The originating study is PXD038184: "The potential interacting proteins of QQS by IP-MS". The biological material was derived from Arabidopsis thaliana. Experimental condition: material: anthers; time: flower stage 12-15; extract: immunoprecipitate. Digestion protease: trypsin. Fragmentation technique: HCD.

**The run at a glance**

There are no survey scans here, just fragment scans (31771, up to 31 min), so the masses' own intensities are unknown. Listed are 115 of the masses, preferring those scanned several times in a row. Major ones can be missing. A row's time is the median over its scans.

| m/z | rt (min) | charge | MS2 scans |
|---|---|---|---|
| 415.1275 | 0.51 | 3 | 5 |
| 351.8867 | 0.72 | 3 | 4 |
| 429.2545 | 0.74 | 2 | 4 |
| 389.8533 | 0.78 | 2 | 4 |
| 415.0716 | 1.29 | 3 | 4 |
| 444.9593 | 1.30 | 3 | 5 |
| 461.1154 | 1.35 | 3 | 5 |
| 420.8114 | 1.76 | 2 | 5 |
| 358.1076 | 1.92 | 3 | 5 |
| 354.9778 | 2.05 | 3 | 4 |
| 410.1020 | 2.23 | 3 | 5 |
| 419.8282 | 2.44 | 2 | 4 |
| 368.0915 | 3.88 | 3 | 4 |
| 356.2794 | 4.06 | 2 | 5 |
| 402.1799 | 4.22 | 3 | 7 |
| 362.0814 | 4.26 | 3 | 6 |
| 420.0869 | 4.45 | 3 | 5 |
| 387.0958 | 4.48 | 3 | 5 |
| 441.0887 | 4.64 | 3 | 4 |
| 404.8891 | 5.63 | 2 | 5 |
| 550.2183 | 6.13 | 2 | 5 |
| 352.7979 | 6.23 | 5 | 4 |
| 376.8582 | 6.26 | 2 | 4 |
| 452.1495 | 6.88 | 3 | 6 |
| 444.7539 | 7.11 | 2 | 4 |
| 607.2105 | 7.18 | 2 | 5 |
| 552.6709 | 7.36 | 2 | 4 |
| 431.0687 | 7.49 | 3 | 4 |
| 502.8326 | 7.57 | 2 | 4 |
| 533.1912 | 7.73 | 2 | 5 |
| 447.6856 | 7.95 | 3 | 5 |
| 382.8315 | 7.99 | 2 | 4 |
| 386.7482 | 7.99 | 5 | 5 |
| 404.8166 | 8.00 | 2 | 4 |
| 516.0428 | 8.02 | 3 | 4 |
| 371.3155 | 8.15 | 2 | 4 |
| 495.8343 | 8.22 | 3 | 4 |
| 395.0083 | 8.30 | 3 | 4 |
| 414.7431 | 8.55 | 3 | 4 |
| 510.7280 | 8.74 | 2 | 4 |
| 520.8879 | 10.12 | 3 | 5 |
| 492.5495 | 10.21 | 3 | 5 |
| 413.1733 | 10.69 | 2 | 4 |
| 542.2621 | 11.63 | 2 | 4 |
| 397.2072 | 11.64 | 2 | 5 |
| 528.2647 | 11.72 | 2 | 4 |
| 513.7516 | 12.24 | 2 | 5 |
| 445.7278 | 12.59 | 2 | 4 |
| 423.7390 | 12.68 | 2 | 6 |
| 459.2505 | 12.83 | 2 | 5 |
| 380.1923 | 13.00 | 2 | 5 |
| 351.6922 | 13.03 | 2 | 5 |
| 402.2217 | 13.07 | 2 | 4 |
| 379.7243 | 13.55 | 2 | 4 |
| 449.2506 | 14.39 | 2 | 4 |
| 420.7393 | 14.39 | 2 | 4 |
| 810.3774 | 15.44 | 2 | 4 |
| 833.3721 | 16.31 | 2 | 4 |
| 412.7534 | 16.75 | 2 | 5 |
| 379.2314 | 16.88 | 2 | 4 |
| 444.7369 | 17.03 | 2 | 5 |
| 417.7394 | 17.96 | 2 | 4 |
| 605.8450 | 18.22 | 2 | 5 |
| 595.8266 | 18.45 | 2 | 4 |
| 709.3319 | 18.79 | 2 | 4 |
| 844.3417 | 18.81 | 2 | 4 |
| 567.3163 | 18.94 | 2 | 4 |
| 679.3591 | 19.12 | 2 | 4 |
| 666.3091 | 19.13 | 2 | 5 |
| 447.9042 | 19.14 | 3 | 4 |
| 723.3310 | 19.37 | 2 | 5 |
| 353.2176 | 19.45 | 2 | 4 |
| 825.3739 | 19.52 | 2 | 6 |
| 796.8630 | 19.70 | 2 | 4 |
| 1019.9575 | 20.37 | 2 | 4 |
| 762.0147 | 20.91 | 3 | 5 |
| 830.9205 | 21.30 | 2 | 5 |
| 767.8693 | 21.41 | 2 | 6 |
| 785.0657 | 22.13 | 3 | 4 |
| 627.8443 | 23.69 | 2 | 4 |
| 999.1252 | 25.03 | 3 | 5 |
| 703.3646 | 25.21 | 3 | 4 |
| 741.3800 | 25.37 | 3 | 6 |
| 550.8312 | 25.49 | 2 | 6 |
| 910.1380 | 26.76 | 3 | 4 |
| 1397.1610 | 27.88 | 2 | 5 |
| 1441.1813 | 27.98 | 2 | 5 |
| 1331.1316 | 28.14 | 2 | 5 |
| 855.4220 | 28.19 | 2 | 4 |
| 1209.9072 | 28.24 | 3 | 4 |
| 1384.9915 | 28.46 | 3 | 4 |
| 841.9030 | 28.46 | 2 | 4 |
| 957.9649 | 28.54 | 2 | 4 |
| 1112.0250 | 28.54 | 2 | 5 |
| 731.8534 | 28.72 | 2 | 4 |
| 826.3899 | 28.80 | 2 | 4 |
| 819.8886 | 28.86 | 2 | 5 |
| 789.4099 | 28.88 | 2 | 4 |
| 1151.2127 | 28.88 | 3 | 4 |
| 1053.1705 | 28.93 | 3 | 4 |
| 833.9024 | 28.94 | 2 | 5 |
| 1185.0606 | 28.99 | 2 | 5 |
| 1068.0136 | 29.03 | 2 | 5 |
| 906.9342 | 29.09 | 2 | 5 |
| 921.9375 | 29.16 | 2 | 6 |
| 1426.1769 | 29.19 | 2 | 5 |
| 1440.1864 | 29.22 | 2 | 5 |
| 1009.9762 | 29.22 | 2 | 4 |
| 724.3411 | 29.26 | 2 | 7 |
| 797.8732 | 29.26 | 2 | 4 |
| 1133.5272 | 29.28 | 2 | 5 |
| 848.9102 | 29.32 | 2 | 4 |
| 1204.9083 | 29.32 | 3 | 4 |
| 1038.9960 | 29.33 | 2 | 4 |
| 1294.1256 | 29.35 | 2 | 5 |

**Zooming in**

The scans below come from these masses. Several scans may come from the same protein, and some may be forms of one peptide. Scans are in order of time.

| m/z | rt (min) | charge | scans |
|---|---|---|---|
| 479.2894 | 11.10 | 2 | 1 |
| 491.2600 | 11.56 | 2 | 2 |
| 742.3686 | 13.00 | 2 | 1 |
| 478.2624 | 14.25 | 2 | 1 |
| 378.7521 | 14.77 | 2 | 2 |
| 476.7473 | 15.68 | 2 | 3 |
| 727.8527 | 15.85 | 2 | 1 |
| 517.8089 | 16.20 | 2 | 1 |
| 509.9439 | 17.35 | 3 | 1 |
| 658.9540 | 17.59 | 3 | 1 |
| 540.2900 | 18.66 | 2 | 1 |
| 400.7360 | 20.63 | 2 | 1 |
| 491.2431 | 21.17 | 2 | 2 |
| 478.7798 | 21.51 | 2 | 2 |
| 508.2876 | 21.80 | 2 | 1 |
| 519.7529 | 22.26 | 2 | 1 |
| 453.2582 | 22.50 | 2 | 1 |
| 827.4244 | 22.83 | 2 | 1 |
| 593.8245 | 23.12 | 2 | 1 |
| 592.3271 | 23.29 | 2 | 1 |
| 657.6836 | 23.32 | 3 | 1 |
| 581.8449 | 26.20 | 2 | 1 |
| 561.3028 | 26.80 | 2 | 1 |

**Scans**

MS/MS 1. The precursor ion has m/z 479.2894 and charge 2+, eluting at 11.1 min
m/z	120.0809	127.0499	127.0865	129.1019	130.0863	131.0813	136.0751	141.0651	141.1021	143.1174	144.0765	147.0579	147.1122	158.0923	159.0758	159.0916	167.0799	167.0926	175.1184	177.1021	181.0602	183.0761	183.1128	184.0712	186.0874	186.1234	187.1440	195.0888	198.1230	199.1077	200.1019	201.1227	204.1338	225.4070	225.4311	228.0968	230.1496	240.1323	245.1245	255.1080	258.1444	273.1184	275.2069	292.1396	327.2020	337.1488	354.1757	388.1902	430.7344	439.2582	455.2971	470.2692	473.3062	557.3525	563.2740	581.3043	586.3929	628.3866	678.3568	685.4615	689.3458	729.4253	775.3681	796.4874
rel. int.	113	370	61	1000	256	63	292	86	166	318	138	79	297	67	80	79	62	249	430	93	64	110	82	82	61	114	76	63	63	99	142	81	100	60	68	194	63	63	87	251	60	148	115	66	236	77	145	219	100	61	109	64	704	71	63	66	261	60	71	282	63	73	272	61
Annotation: no ion series assigned
Putative peptide: none found

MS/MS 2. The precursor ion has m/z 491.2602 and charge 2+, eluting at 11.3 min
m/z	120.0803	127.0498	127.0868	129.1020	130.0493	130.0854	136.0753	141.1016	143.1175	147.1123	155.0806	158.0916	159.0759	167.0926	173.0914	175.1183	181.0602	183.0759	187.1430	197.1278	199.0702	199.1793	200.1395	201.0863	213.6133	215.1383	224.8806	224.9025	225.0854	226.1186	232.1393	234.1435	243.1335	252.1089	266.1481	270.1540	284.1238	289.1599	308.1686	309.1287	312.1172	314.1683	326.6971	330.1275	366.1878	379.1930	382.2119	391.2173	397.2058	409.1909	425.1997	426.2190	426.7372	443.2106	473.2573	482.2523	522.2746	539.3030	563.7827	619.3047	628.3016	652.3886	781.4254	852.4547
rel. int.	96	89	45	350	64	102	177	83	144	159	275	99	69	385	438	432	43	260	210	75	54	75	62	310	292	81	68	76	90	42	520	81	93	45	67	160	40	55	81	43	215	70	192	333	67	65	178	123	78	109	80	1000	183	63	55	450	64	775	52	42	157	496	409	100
Annotation: y1 +R 175.1183; y2 +G 232.1393; y3 +H(cam) 426.2190; y4 +I 539.3030; y4 2+ 270.1540; y5 +L 652.3886; y5 2+ 326.6971; y6 +E 781.4254; y6 2+ 391.2173; y7 2+ +A 426.7372; b2 +EA 201.0863; b3 +E 330.1275; b4 +L 443.2106; y1-NH3 158.0916; y3-NH3 409.1909; y4-NH3 522.2746; y6-H2O 2+ 382.2119; b2-H2O 183.0759; b3-H2O 312.1172; b4-H2O 425.1997; a2 173.0914; prec-H2O 2+ 482.2523; int EL-CO 215.1383; int EL 243.1335; int H(cam)G 252.1089; int IH(cam) 308.1686; int AEL 314.1683
Putative peptide: EAELIH(cam)GR - likely
Protein: Chlorophyll a-b binding protein, chloroplastic (AN1_LOCUS1714, A0A654EA44), if the peptide is right

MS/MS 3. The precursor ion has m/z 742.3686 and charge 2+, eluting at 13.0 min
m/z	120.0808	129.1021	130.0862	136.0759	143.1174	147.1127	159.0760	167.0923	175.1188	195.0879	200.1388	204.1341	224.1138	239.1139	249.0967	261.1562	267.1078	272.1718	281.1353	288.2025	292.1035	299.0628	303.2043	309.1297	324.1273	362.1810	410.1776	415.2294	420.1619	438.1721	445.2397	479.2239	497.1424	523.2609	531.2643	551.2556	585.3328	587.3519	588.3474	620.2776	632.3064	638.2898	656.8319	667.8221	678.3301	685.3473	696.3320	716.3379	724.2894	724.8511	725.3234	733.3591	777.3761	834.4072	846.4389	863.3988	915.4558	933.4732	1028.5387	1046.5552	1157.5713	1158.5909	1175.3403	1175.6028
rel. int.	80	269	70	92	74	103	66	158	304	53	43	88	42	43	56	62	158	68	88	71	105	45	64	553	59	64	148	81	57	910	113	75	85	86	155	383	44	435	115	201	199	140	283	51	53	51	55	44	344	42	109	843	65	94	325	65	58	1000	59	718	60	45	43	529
Annotation: y1 +R 175.1188; y6 531.2643; y7 +T 632.3064; y8 +T 733.3591; y9 +L 846.4389; y10 +S 933.4732; y11 +L 1046.5552; y12 +E 1175.6028; y13 2+ +H 656.8319; y14 2+ +G 685.3473; b3 +(cam)-GGH 309.1297; b4 +E 438.1721; b5 +L 551.2556; b6 +S 638.2898; y8-NH3 716.3379; y10-H2O 915.4558; y11-H2O 1028.5387; b4-H2O 420.1619; b6-H2O 620.2776; b8-H2O 834.4072; a3 281.1353; a4 410.1776; a5 523.2609; int TG 159.0760; int GH-CO 167.0923; int GH 195.0879; int HE-CO 239.1139; int HE-H2O 249.0967; int HE 267.1078; int GHE 324.1273
Putative peptide: (cam)-GGHELSLTTGNAGGR - probable
Protein: Superoxide dismutase [Cu-Zn] 2, chloroplastic (CSD2, O78310)

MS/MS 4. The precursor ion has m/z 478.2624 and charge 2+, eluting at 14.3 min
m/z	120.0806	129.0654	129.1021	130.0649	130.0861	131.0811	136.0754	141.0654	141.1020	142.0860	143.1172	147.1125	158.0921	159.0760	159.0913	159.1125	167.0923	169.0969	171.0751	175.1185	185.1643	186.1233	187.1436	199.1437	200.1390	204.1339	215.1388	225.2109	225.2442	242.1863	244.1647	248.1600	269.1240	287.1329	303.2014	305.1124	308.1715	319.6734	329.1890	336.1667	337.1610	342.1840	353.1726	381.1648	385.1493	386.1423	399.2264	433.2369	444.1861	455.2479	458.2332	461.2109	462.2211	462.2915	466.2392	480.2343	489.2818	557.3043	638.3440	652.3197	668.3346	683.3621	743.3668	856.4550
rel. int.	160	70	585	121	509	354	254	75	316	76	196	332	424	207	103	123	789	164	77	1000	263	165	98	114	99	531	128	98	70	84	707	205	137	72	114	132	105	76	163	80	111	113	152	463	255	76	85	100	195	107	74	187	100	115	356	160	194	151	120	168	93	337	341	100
Annotation: y1 +R 175.1185; y3 +GP 329.1890; y4 +E 458.2332; y5 +V 557.3043; y6 +E(cam) 743.3668; y7 +I 856.4550; b3 +VIE(cam) 399.2264; y1-NH3 158.0921; a2 185.1643
Putative peptide: VIE(cam)VEGPR - likely / (cam)-VIEVEGPR - unlikely
The doubt is over which residue is modified.
Protein: Large ribosomal subunit protein uL6z/uL6y (RPL9B, P49209) (or a close relative)

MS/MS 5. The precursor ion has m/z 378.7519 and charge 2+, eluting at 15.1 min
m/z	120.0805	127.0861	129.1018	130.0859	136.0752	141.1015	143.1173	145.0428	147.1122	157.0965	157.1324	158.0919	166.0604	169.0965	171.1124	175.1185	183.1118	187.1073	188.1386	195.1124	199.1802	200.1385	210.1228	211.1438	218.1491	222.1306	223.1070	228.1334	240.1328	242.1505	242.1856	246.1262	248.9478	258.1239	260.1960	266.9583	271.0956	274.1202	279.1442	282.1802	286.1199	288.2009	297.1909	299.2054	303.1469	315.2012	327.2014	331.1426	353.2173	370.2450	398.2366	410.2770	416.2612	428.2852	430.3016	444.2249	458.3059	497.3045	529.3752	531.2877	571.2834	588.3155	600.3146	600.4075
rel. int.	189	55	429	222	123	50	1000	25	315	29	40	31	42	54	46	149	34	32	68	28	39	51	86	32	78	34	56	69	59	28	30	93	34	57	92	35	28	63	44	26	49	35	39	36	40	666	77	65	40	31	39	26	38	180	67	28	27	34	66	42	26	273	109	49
Annotation: y1 +K 147.1122; y2 +L 260.1960; y4 +AV 430.3016; y6 +AV 600.4075; b1 +(fo)-K 157.0965; b2 +A 228.1334; b3 +V 327.2014; b4 +A 398.2366; b5 +V 497.3045; y1-NH3 130.0859; y2-H2O 242.1856; b2-H2O 210.1228; a1 129.1018; a2 200.1385; a3 299.2054; a4 370.2450; int AVA 242.1505
Putative peptide: (fo)-KAVAVLK - likely / K(fo)AVAVLK - unlikely
The doubt is over which residue is modified.
Protein: Superoxide dismutase [Cu-Zn] 2, chloroplastic (CSD2, O78310) (or a close relative)

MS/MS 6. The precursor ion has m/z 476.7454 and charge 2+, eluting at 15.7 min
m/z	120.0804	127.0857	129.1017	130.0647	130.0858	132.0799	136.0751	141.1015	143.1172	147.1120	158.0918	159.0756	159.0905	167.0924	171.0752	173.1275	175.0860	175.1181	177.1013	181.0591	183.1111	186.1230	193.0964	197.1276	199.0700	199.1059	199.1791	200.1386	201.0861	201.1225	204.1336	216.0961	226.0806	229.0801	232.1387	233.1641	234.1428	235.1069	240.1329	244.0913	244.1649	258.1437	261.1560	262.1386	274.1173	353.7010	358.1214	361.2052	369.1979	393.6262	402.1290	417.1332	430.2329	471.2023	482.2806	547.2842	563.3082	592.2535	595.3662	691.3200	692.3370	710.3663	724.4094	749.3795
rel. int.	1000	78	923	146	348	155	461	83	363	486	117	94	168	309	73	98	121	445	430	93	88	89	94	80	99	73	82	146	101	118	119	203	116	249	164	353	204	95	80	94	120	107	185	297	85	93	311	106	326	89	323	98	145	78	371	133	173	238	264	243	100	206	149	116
Annotation: y1 +R 175.1181; y2 +G 232.1387; y3 +H 369.1979; y4 +I 482.2806; y5 +L 595.3662; y6 +E 724.4094; b2 +(fo)-EA 229.0801; b3 +E 358.1214; b4 +L 471.2023; y1-NH3 158.0918; y6-H2O 2+ 353.7010; a2 201.0861
Putative peptide: (fo)-EAELIHGR - probable
Protein: Chlorophyll a-b binding protein, chloroplastic (AN1_LOCUS1714, A0A654EA44)

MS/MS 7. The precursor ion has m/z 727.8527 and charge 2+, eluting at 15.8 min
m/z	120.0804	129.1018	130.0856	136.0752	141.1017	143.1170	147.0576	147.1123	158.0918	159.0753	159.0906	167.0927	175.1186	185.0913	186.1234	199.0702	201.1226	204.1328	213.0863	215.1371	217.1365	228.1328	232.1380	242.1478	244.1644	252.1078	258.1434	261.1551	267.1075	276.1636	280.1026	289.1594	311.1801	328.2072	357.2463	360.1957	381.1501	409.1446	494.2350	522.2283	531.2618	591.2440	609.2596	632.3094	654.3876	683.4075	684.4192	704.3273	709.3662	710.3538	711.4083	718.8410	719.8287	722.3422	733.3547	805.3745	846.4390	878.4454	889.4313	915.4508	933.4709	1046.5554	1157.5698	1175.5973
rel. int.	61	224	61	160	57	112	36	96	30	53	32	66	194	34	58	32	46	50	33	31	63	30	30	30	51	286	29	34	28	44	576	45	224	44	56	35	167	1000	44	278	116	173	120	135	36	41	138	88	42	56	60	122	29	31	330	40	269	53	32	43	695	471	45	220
Compared with scan 3, the neutral mass is about 29.03 Da lighter. Recurring here: that scan's y1, y6, y7, y8, y9, y10, y11 and y12. Moved by the same mass: that scan's b3 to 280.1026, b4 to 409.1446, b5 to 522.2283, b6 to 609.2596.
Annotation: y1 +R 175.1186; y2 +G 232.1380; y3 +G 289.1594; y4 +A 360.1957; y6 +GN 531.2618; y7 +T 632.3094; y8 +T 733.3547; y9 +L 846.4390; y10 +S 933.4709; y11 +L 1046.5554; y12 +E 1175.5973; b3 +(fo)-GGH 280.1026; b4 +E 409.1446; b5 +L 522.2283; b6 +S 609.2596; b7 +L 722.3422; y1-NH3 158.0918; b6-H2O 591.2440; b7-H2O 704.3273; b8-H2O 805.3745; a3 252.1078; a4 381.1501; a5 494.2350; prec-H2O 2+ 718.8410; int TG 159.0753; int LS 201.1226; int LT 215.1371; int HE 267.1075
Putative peptide: (fo)-GGHELSLTTGNAGGR - probable
Protein: Superoxide dismutase [Cu-Zn] 2, chloroplastic (CSD2, O78310)

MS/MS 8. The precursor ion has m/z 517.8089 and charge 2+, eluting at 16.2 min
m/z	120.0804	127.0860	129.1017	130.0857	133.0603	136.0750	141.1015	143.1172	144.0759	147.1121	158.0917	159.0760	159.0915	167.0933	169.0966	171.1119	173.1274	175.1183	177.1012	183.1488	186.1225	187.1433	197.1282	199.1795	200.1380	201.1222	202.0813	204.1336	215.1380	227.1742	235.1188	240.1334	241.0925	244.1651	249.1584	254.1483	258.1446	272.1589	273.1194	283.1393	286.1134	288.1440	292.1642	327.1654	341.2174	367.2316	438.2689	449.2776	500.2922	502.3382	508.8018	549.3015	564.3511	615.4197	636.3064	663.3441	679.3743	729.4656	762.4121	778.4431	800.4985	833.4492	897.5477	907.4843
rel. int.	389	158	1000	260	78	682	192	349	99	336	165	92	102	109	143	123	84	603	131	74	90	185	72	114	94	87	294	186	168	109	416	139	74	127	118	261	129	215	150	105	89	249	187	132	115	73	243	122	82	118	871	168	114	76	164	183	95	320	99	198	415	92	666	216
Annotation: y1 +R 175.1183; y4 +TLL 502.3382; y5 +I 615.4197; y6 +N 729.4656; y7 +A 800.4985; y8 +P 897.5477; y8 2+ 449.2776; b2 +HP 235.1188; y1-NH3 158.0917; b3-H2O 288.1440; b5-H2O 2+ 258.1446; prec-H2O 2+ 508.8018; int PAN 283.1393
Putative peptide: HPANITLLR - confident
Protein: Phytochrome-associated serine/threonine-protein phosphatase 1 (FYPP1, Q9SX52)

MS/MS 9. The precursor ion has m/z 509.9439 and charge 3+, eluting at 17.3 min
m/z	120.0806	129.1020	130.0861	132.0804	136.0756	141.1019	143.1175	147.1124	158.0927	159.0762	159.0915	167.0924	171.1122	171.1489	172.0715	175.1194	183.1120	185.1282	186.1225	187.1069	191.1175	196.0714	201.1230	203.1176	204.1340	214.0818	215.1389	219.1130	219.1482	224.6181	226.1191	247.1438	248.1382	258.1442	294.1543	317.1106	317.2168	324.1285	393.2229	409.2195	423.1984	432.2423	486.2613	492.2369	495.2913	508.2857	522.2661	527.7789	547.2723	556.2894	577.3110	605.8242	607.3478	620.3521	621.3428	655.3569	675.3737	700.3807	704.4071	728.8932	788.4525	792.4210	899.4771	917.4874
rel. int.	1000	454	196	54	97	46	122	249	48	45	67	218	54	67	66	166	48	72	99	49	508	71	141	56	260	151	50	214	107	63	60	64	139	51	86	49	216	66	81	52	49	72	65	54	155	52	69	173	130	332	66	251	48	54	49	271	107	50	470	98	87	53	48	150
Annotation: no ion series assigned
Putative peptide: no reliable match

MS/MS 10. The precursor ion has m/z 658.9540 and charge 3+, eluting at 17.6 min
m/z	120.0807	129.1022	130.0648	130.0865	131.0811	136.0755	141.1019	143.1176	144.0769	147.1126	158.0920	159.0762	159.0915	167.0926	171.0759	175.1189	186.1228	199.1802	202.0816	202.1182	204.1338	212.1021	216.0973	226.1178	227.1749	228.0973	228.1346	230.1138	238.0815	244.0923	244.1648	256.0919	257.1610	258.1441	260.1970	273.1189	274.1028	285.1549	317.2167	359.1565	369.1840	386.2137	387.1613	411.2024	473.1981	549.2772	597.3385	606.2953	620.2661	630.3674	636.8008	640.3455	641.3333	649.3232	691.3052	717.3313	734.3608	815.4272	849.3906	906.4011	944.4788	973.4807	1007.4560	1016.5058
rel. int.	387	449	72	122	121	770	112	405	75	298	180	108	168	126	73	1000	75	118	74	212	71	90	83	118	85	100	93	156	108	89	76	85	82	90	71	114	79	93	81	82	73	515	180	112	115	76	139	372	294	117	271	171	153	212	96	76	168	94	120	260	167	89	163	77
Annotation: y1 +R 175.1189; y4 +PGG 386.2137; y5 +Y 549.2772; y6 +G 606.2953; y7 +Q 734.3608; y8 +D 849.3906; y9 +G 906.4011; y10 +T 1007.4560; b1 +(cam)-T 159.0762; b2 +A 230.1138; b3 +E 359.1565; b4 +N 473.1981; b5 +F 620.2661; b6 +A 691.3052; y1-NH3 158.0920; y4-NH3 369.1840; y7-NH3 717.3313; b2-H2O 212.1021; a1 131.0811; a2 202.1182; int EN-CO 216.0973; int EN 244.0923; int TGD-H2O 256.0919; int TGD 274.1028; immonium F 120.0807; immonium Y 136.0755
Putative peptide: (cam)-TAENFANYTGDQGYPGGR - probable
Protein: Chlorophyll a-b binding protein, chloroplastic (AN1_LOCUS1714, A0A654EA44)

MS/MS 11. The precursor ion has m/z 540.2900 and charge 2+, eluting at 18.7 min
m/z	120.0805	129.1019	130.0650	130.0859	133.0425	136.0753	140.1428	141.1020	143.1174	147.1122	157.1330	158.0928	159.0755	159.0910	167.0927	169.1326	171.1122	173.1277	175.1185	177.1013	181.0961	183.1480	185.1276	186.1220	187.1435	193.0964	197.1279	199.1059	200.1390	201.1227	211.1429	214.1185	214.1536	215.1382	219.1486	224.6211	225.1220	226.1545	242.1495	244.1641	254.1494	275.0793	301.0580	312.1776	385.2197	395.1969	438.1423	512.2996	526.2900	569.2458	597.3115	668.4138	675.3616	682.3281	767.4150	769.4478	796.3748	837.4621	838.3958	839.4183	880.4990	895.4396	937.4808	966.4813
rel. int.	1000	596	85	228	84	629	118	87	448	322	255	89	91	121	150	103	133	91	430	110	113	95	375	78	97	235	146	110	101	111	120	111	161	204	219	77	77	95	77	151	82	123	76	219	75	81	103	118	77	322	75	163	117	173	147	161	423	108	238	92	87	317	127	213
Annotation: y1 +R 175.1185; y3 +YG 395.1969; y4 +C(pam) 569.2458; y5 +I 682.3281; y6 +N 796.3748; y7 +V 895.4396; y8 +A 966.4813; b2 +IA 185.1276; y1-NH3 158.0928; a2 157.1330; immonium Y 136.0753
Putative peptide: IAVNIC(pam)YGR - probable
Protein: Beta-ureidopropionase (PYD3, Q8H183)

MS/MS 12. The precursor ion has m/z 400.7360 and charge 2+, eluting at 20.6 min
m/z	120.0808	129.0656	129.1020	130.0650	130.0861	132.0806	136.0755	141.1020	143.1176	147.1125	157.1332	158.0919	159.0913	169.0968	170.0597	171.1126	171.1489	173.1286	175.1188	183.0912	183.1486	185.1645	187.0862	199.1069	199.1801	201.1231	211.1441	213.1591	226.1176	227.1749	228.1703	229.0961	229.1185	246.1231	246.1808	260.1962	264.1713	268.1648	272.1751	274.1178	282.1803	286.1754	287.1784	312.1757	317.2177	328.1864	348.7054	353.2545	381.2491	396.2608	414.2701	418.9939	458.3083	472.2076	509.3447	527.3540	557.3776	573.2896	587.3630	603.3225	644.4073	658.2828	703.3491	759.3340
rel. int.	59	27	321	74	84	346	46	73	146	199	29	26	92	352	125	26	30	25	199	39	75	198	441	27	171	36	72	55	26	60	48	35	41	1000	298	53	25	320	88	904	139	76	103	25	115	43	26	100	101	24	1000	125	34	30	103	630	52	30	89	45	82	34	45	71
Annotation: y1 +K 147.1125; y2 +V 246.1808; y3 +A 317.2177; y4 +P 414.2701; y5 +I 527.3540; b2 +SW 274.1178; y1-H2O 129.1020; y1-NH3 130.0861; y2-H2O 228.1703; y4-H2O 396.2608; y6-NH3 2+ 348.7054; a2 246.1231; int PA-CO 141.1020; int AV-CO 143.1176; int PA 169.0968; int AV 171.1126; int IP-CO 183.1486; int IP 211.1441; int PAV 268.1648; int IPA 282.1803; int IPAV 381.2491; immonium W 159.0913
Putative peptide: SWIPAVK - confident
Protein: Chlorophyll a-b binding protein, chloroplastic (AN1_LOCUS1714, A0A654EA44)

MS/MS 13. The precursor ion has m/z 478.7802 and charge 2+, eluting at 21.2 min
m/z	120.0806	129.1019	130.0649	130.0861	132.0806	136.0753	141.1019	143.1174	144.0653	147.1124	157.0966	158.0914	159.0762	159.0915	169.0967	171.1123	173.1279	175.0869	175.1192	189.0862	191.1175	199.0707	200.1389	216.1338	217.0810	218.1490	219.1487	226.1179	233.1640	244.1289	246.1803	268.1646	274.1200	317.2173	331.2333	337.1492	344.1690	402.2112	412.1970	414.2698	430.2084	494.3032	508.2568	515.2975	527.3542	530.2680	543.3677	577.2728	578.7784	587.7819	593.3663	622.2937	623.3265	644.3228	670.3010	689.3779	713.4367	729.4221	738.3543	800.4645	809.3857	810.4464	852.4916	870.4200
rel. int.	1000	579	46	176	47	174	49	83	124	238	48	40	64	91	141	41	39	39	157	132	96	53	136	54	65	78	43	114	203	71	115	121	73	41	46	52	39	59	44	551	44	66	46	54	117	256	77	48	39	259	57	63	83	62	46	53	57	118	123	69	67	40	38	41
Against scan 12, this peptide measures about 156.09 Da heavier. The peaks in common include that scan's y1, y2, y3, y4 and y5. Shifted by that mass: scan 12's b2 to 430.2084 (b3 here).
Annotation: y1 +K 147.1124; y2 +V 246.1803; y3 +A 317.2173; y4 +P 414.2698; y5 +I 527.3542; y6 +W 713.4367; y7 +S 800.4645; b1 +(fo)-K 157.0966; b2 +S 244.1289; b3 +W 430.2084; b7 810.4464; y1-NH3 130.0861; b2-H2O 226.1179; b3-H2O 412.1970; a1 129.1019; a2 216.1338; a3 402.2112; int PAV 268.1646; immonium W 159.0915
Putative peptide: (fo)-KSWIPAVK - likely / K(fo)SWIPAVK - unlikely
The doubt is over which residue is modified.
Protein: Chlorophyll a-b binding protein, chloroplastic (AN1_LOCUS1714, A0A654EA44)

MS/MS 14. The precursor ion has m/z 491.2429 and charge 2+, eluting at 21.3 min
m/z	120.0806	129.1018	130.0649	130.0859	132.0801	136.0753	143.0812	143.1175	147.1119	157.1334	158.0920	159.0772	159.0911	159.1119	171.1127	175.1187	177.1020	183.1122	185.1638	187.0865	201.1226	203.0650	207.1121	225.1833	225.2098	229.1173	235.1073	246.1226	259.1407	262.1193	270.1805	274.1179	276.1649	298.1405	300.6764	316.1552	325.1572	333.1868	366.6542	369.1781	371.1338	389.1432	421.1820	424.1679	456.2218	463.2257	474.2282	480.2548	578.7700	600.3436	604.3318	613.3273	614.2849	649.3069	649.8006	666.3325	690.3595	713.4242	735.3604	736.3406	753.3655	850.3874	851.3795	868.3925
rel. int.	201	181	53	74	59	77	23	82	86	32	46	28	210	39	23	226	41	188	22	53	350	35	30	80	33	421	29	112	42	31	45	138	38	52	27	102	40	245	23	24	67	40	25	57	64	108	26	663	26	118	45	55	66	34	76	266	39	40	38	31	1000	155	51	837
Annotation: y1 +R 175.1187; y2 +T 276.1649; y3 +G 333.1868; y4 +F 480.2548; y5 +W 666.3325; y6 +S 753.3655; y7 +D 868.3925; b2 +ID 229.1173; y1-NH3 158.0920; y2-NH3 259.1407; y4-NH3 463.2257; y5-NH3 2+ 325.1572; y6-H2O 735.3604; y6-NH3 736.3406; y7-H2O 850.3874; b3-H2O 298.1405; a2 201.1226; int GT 159.0772; int DS 203.0650; int SW-CO 246.1226; int SW 274.1179; int DSW-H2O 371.1338; int DSW 389.1432; immonium F 120.0806; immonium W 159.0911
Putative peptide: IDSWFGTR - confident
Protein: Large ribosomal subunit protein uL6z/uL6y (RPL9B, P49209)

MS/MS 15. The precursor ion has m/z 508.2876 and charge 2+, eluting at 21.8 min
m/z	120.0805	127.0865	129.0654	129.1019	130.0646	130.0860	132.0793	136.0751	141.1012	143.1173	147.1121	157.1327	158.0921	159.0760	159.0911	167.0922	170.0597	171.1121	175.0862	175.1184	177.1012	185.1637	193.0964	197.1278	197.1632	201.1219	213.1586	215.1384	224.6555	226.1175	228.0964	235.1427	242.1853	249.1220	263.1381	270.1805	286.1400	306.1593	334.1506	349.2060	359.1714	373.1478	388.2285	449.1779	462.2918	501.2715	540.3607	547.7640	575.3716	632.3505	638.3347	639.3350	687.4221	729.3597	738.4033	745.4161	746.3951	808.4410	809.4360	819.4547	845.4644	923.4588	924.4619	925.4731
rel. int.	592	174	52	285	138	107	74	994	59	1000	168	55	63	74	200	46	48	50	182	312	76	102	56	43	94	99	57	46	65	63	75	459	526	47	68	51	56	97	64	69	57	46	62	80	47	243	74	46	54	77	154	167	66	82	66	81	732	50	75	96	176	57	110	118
Annotation: y1 +R 175.1184; y3 +VN 388.2285; y5 +ML 632.3505; y6 +N 746.3951; y7 +V 845.4644; b1 +(cam)-L 171.1121; b2 +V 270.1805; y1-NH3 158.0921; a1 143.1173; a2 242.1853; int NML 359.1714
Putative peptide: (cam)-LVNMLVNR - probable
Protein: Small ribosomal subunit protein uS7cz/uS7cy (rps7-A, P61841)

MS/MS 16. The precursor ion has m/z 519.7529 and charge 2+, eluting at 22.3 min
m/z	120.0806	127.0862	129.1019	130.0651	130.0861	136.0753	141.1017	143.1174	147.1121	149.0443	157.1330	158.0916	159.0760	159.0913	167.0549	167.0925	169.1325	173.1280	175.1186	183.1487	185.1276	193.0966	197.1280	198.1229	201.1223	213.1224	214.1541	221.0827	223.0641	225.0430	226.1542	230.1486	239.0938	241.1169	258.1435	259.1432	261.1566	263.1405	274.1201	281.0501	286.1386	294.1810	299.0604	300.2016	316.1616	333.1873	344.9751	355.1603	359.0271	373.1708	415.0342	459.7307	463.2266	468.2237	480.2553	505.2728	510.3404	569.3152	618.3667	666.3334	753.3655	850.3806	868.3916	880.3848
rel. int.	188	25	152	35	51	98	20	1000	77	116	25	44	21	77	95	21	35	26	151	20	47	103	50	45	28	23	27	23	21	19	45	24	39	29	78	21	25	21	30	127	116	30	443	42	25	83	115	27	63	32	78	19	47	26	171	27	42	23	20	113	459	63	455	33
Compared with scan 14, the neutral mass is about 57.02 Da heavier. Shared peaks include that scan's y1, y3, y4, y5, y6 and y7. Shifted by that mass: that scan's b2 to 286.1386.
Annotation: y1 +R 175.1186; y3 +GT 333.1873; y4 +F 480.2553; y5 +W 666.3334; y6 +S 753.3655; y7 +D 868.3916; b2 +(cam)-ID 286.1386; b3 +S 373.1708; y1-NH3 158.0916; y3-NH3 316.1616; y4-NH3 463.2266; y7-H2O 850.3806; b3-H2O 355.1603; a1 143.1174; a2 258.1435; int GT 159.0760; int SW 274.1201; immonium F 120.0806; immonium W 159.0913
Putative peptide: (cam)-IDSWFGTR - probable
Protein: Large ribosomal subunit protein uL6z/uL6y (RPL9B, P49209)

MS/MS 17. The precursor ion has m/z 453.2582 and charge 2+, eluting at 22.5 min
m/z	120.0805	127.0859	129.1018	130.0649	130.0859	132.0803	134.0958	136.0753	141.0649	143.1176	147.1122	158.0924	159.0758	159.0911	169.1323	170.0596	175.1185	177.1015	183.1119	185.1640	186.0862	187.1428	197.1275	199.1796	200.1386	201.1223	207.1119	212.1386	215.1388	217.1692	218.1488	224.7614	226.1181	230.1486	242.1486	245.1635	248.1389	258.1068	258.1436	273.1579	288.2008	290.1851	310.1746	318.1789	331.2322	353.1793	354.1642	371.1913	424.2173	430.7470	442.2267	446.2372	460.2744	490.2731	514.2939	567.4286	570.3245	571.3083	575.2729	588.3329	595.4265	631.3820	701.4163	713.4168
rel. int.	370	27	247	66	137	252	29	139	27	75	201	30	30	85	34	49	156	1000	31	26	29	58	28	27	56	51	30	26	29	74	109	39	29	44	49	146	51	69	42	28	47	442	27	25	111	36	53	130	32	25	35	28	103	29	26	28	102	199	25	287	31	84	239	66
Annotation: y1 +K 147.1122; y2 +A 218.1488; y3 +L 331.2322; y4 +E 460.2744; y5 +Q 588.3329; y6 +L 701.4163; b2 +(cam)-FL 318.1789; b3 +Q 446.2372; y1-H2O 129.1018; y1-NH3 130.0859; y2-H2O 200.1386; y2-NH3 201.1223; y5-H2O 570.3245; y5-NH3 571.3083; a1 177.1015; a2 290.1851; int LQ 242.1486; int QE 258.1068; int LQE-H2O 353.1793; int LQE 371.1913; int QELA 442.2267; immonium F 120.0805
Putative peptide: (cam)-FLQELAK - probable
Protein: Beta-ureidopropionase (PYD3, Q8H183)

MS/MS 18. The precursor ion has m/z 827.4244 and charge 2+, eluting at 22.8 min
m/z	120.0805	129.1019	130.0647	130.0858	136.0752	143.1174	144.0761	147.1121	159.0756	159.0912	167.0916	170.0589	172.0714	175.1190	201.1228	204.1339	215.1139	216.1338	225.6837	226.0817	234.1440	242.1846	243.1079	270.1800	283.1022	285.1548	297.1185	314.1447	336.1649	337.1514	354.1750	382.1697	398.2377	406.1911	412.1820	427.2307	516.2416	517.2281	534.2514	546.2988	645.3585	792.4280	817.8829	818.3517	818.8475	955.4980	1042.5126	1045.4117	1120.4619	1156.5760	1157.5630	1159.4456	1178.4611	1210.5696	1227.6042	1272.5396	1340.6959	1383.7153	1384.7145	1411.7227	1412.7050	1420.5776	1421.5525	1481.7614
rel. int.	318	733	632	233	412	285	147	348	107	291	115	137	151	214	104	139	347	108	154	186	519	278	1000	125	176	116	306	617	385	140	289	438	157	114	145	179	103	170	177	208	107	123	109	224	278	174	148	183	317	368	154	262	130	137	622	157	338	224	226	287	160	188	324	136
Annotation: y1 +R 175.1190; y5 546.2988; y6 +V 645.3585; y7 +F 792.4280; y8 +Y 955.4980; y9 +S 1042.5126; y10 +N 1156.5760; y11 +A 1227.6042; y12 +I 1340.6959; y13 +A 1411.7227; b1 +(cam)-N 172.0714; b2 +A 243.1079; b3 +A 314.1447; b4 +I 427.2307; y11-NH3 1210.5696; b2-NH3 226.0817; b3-NH3 297.1185; a1 144.0761; a2 215.1139; immonium F 120.0805; immonium Y 136.0752
Putative peptide: (cam)-NAAIANSYFVGSINR - probable
Protein: Beta-ureidopropionase (PYD3, Q8H183)

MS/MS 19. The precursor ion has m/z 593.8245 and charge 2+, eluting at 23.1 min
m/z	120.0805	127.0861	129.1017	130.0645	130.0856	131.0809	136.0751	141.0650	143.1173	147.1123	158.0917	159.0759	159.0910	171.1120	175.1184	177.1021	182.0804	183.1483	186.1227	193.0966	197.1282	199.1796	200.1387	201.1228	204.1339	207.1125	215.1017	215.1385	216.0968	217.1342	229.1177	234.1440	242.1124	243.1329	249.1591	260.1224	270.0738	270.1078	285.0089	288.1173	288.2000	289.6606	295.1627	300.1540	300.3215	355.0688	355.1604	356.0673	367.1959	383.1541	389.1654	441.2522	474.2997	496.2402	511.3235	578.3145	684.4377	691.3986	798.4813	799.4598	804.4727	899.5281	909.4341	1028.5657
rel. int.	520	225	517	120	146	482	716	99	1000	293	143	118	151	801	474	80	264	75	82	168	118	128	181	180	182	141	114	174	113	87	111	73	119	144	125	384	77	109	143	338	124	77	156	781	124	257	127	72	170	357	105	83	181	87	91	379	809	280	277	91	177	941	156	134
Annotation: y1 +R 175.1184; y2 +L 288.2000; y4 +SV 474.2997; y6 +PL 684.4377; y7 +N 798.4813; y8 +T 899.5281; y9 +E 1028.5657; b1 +(cam)-T 159.0759; b2 +E 288.1173; b3 +T 389.1654; y1-NH3 158.0917; b2-H2O 270.1078; a1 131.0809; a2 260.1224
Putative peptide: (cam)-TETNPLSVLR - probable
Protein: Small ribosomal subunit protein uS7cz/uS7cy (rps7-A, P61841)

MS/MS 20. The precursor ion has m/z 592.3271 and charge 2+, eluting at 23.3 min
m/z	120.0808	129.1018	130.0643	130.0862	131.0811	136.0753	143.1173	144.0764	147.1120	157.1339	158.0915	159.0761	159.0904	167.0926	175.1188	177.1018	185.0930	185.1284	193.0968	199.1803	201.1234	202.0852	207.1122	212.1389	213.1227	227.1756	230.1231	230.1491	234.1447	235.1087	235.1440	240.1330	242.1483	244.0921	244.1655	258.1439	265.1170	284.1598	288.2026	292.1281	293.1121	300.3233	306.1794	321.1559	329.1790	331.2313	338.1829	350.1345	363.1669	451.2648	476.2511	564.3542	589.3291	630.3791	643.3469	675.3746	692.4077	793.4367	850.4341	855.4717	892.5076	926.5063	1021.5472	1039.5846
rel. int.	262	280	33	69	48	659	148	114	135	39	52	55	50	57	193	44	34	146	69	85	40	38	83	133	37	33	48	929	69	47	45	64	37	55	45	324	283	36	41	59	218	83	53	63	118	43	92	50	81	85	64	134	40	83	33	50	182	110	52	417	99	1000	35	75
Annotation: y1 +R 175.1188; y2 +Y 338.1829; y3 +I 451.2648; y4 +I 564.3542; y5 +Q 692.4077; y6 +Y 855.4717; y7 +A 926.5063; y8 +L 1039.5846; b2 +(cam)-SL 258.1439; b3 +A 329.1790; y1-NH3 158.0915; y2-NH3 321.1559; y5-NH3 675.3746; b2-H2O 240.1330; a2 230.1491; int LA-CO 157.1339; int LA 185.1284; int II-CO 199.1803; int AY-CO 207.1122; int II 227.1756; int AY 235.1087; int QI 242.1483; int YQ 292.1281; int AYQ 363.1669; int LAYQ 476.2511; immonium Y 136.0753
Putative peptide: (cam)-SLAYQIIYR - likely
Protein: Small ribosomal subunit protein uS7cz/uS7cy (rps7-A, P61841), if the peptide is right

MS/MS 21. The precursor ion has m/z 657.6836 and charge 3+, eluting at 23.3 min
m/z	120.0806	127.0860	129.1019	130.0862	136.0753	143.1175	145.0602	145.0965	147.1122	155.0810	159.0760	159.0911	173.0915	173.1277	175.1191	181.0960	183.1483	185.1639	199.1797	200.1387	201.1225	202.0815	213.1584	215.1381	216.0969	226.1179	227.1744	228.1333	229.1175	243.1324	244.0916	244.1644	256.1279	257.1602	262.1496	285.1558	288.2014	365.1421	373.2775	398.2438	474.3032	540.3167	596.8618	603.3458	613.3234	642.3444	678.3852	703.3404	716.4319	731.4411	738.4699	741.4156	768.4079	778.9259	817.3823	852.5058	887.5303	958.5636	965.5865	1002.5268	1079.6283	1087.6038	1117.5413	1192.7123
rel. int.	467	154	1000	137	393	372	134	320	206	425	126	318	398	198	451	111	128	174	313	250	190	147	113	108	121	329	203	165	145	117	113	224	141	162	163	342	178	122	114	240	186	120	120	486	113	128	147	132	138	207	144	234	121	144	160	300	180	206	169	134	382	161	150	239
Annotation: y1 +R 175.1191; y2 +S 262.1496; y4 +LV 474.3032; y5 +E 603.3458; y6 +I 716.4319; y9 +GND 1002.5268; y10 +D 1117.5413; b5 642.3444; b6 +V 741.4156; b4-H2O 2+ 256.1279; a1 129.1019
Putative peptide: (cam)-VKDEIVLDGNDIELVSR - unlikely / VKD(cam)EIVLDGNDIELVSR - unlikely / VKDE(cam)IVLDGNDIELVSR - unlikely
The doubt is over which residue is modified.
Protein: Large ribosomal subunit protein uL6z/uL6y (RPL9B, P49209), if the peptide is right

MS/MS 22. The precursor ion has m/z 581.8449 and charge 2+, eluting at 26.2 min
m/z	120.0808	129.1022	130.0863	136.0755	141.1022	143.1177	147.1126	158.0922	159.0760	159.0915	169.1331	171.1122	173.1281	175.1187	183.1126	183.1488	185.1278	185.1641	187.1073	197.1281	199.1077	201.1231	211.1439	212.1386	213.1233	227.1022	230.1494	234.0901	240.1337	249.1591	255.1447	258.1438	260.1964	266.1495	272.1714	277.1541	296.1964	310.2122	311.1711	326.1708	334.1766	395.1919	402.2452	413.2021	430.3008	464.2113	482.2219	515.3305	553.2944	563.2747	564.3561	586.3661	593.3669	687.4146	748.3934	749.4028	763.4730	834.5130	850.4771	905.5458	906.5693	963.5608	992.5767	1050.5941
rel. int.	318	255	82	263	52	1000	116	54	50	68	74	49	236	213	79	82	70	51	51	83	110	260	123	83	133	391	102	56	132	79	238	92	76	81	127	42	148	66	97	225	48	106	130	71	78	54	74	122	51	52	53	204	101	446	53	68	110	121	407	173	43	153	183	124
Annotation: y1 +K 147.1126; y2 +L 260.1964; y4 +GI 430.3008; y5 +Y 593.3669; y7 +GI 763.4730; y8 +A 834.5130; y9 +A 905.5458; y10 +S 992.5767; b1 +(cam)-L 171.1122; b2 +S 258.1438; y1-H2O 129.1022; y1-NH3 130.0863; b2-H2O 240.1337; b3-H2O 311.1711; a1 143.1177; a2 230.1494; int GIY 334.1766; immonium Y 136.0755
Putative peptide: (cam)-LSAAGIYGILK - probable
Protein: Hexokinase-1 (HXK1, Q42525) (or a close relative)

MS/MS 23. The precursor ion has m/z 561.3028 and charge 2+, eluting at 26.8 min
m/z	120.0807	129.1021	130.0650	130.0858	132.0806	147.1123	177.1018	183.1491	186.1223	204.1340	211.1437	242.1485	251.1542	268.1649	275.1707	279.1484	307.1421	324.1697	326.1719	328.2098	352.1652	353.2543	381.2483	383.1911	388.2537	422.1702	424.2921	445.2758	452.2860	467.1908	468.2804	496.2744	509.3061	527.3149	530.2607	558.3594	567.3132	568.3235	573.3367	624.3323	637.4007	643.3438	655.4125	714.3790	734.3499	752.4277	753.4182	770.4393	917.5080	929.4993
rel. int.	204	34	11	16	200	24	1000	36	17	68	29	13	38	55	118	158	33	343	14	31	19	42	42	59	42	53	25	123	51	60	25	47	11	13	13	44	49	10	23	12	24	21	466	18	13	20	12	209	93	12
Annotation: y1 +K 147.1123; y2 +G 204.1340; y3 +A 275.1707; y4 +L 388.2537; y5 +G 445.2758; y6 +L 558.3594; y7 +P 655.4125; y7 2+ 328.2098; y8 +D 770.4393; y9 +F 917.5080; b2 +(cam)-FF 352.1652; b3 +D 467.1908; b6 +PLG 734.3499; y1-H2O 129.1021; y1-NH3 130.0858; y2-H2O 186.1223; y8-H2O 752.4277; y8-NH3 753.4182; a1 177.1018; a2 324.1697; int PL-CO 183.1491; int PL 211.1437; int GLA 242.1485; int PLG 268.1649; int DPL 326.1719; int PLGL 381.2483; int DPLG 383.1911; int PLGLA 452.2860; int PLGLAG 509.3061; immonium F 120.0807
Putative peptide: (cam)-FFDPLGLAGK - probable
Protein: Chlorophyll a-b binding protein, chloroplastic (AN1_LOCUS1714, A0A654EA44)

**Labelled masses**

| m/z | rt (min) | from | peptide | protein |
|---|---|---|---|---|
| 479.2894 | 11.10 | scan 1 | unassigned | - |
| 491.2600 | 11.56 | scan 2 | EAELIH(cam)GR (uncertain) | Chlorophyll a-b binding protein, chloroplastic (A0A654EA44), if the peptide is right |
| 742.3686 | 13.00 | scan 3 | (cam)-GGHELSLTTGNAGGR | CSD2 |
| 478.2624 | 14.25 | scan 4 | VIE(cam)VEGPR (site uncertain) | RPL9B (or a close relative) |
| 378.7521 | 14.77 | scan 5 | (fo)-KAVAVLK (site uncertain) | CSD2 (or a close relative) |
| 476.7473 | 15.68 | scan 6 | (fo)-EAELIHGR | Chlorophyll a-b binding protein, chloroplastic (A0A654EA44) |
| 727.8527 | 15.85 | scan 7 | (fo)-GGHELSLTTGNAGGR | CSD2 |
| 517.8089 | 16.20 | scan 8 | HPANITLLR | FYPP1 |
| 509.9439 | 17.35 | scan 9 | unassigned | - |
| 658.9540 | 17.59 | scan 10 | (cam)-TAENFANYTGDQGYPGGR | Chlorophyll a-b binding protein, chloroplastic (A0A654EA44) |
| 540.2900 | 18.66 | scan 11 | IAVNIC(pam)YGR | PYD3 |
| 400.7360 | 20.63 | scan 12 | SWIPAVK | Chlorophyll a-b binding protein, chloroplastic (A0A654EA44) |
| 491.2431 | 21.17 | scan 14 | IDSWFGTR | RPL9B |
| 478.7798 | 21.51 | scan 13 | (fo)-KSWIPAVK (site uncertain) | Chlorophyll a-b binding protein, chloroplastic (A0A654EA44) |
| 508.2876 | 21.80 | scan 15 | (cam)-LVNMLVNR | rps7-A |
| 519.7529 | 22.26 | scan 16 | (cam)-IDSWFGTR | RPL9B |
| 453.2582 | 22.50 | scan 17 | (cam)-FLQELAK | PYD3 |
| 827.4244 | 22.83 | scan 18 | (cam)-NAAIANSYFVGSINR | PYD3 |
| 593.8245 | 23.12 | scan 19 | (cam)-TETNPLSVLR | rps7-A |
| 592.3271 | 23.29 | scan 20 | (cam)-SLAYQIIYR (uncertain) | rps7-A, if the peptide is right |
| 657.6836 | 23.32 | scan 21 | (cam)-VKDEIVLDGNDIELVSR (only a guess) | RPL9B, if the peptide is right |
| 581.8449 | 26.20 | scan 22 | (cam)-LSAAGIYGILK | HXK1 (or a close relative) |
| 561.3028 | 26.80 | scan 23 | (cam)-FFDPLGLAGK | Chlorophyll a-b binding protein, chloroplastic (A0A654EA44) |

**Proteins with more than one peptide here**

- Scans 3, 5 and 7: 2 peptides of Superoxide dismutase [Cu-Zn] 2, chloroplastic (CSD2, O78310). These scans cover residues 66-72 and 191-205 of its 216 residues. 1 of the peptides could also come from a close relative.
- Scans 4, 14 and 16: 2 peptides of Large ribosomal subunit protein uL6z/uL6y (RPL9B, P49209). These scans cover residues 24-31 and 60-67 of its 194 residues. 1 of the peptides could also come from a close relative. Scan 21 may belong here too.
- Scans 6, 10, 12, 13 and 23: 5 peptides of Chlorophyll a-b binding protein, chloroplastic (AN1_LOCUS1714, A0A654EA44). These scans cover residues 55-62, 100-107 and 181-208 of its 258 residues. Scan 2 may belong here too.
- Scans 11, 17 and 18: 3 peptides of Beta-ureidopropionase (PYD3, Q8H183). These scans cover residues 166-172, 244-252 and 290-304 of its 408 residues.
- Scans 15 and 19: 2 peptides of Small ribosomal subunit protein uS7cz/uS7cy (rps7-A, P61841). These scans cover residues 22-29 and 54-63 of its 155 residues. Scan 20 may belong here too.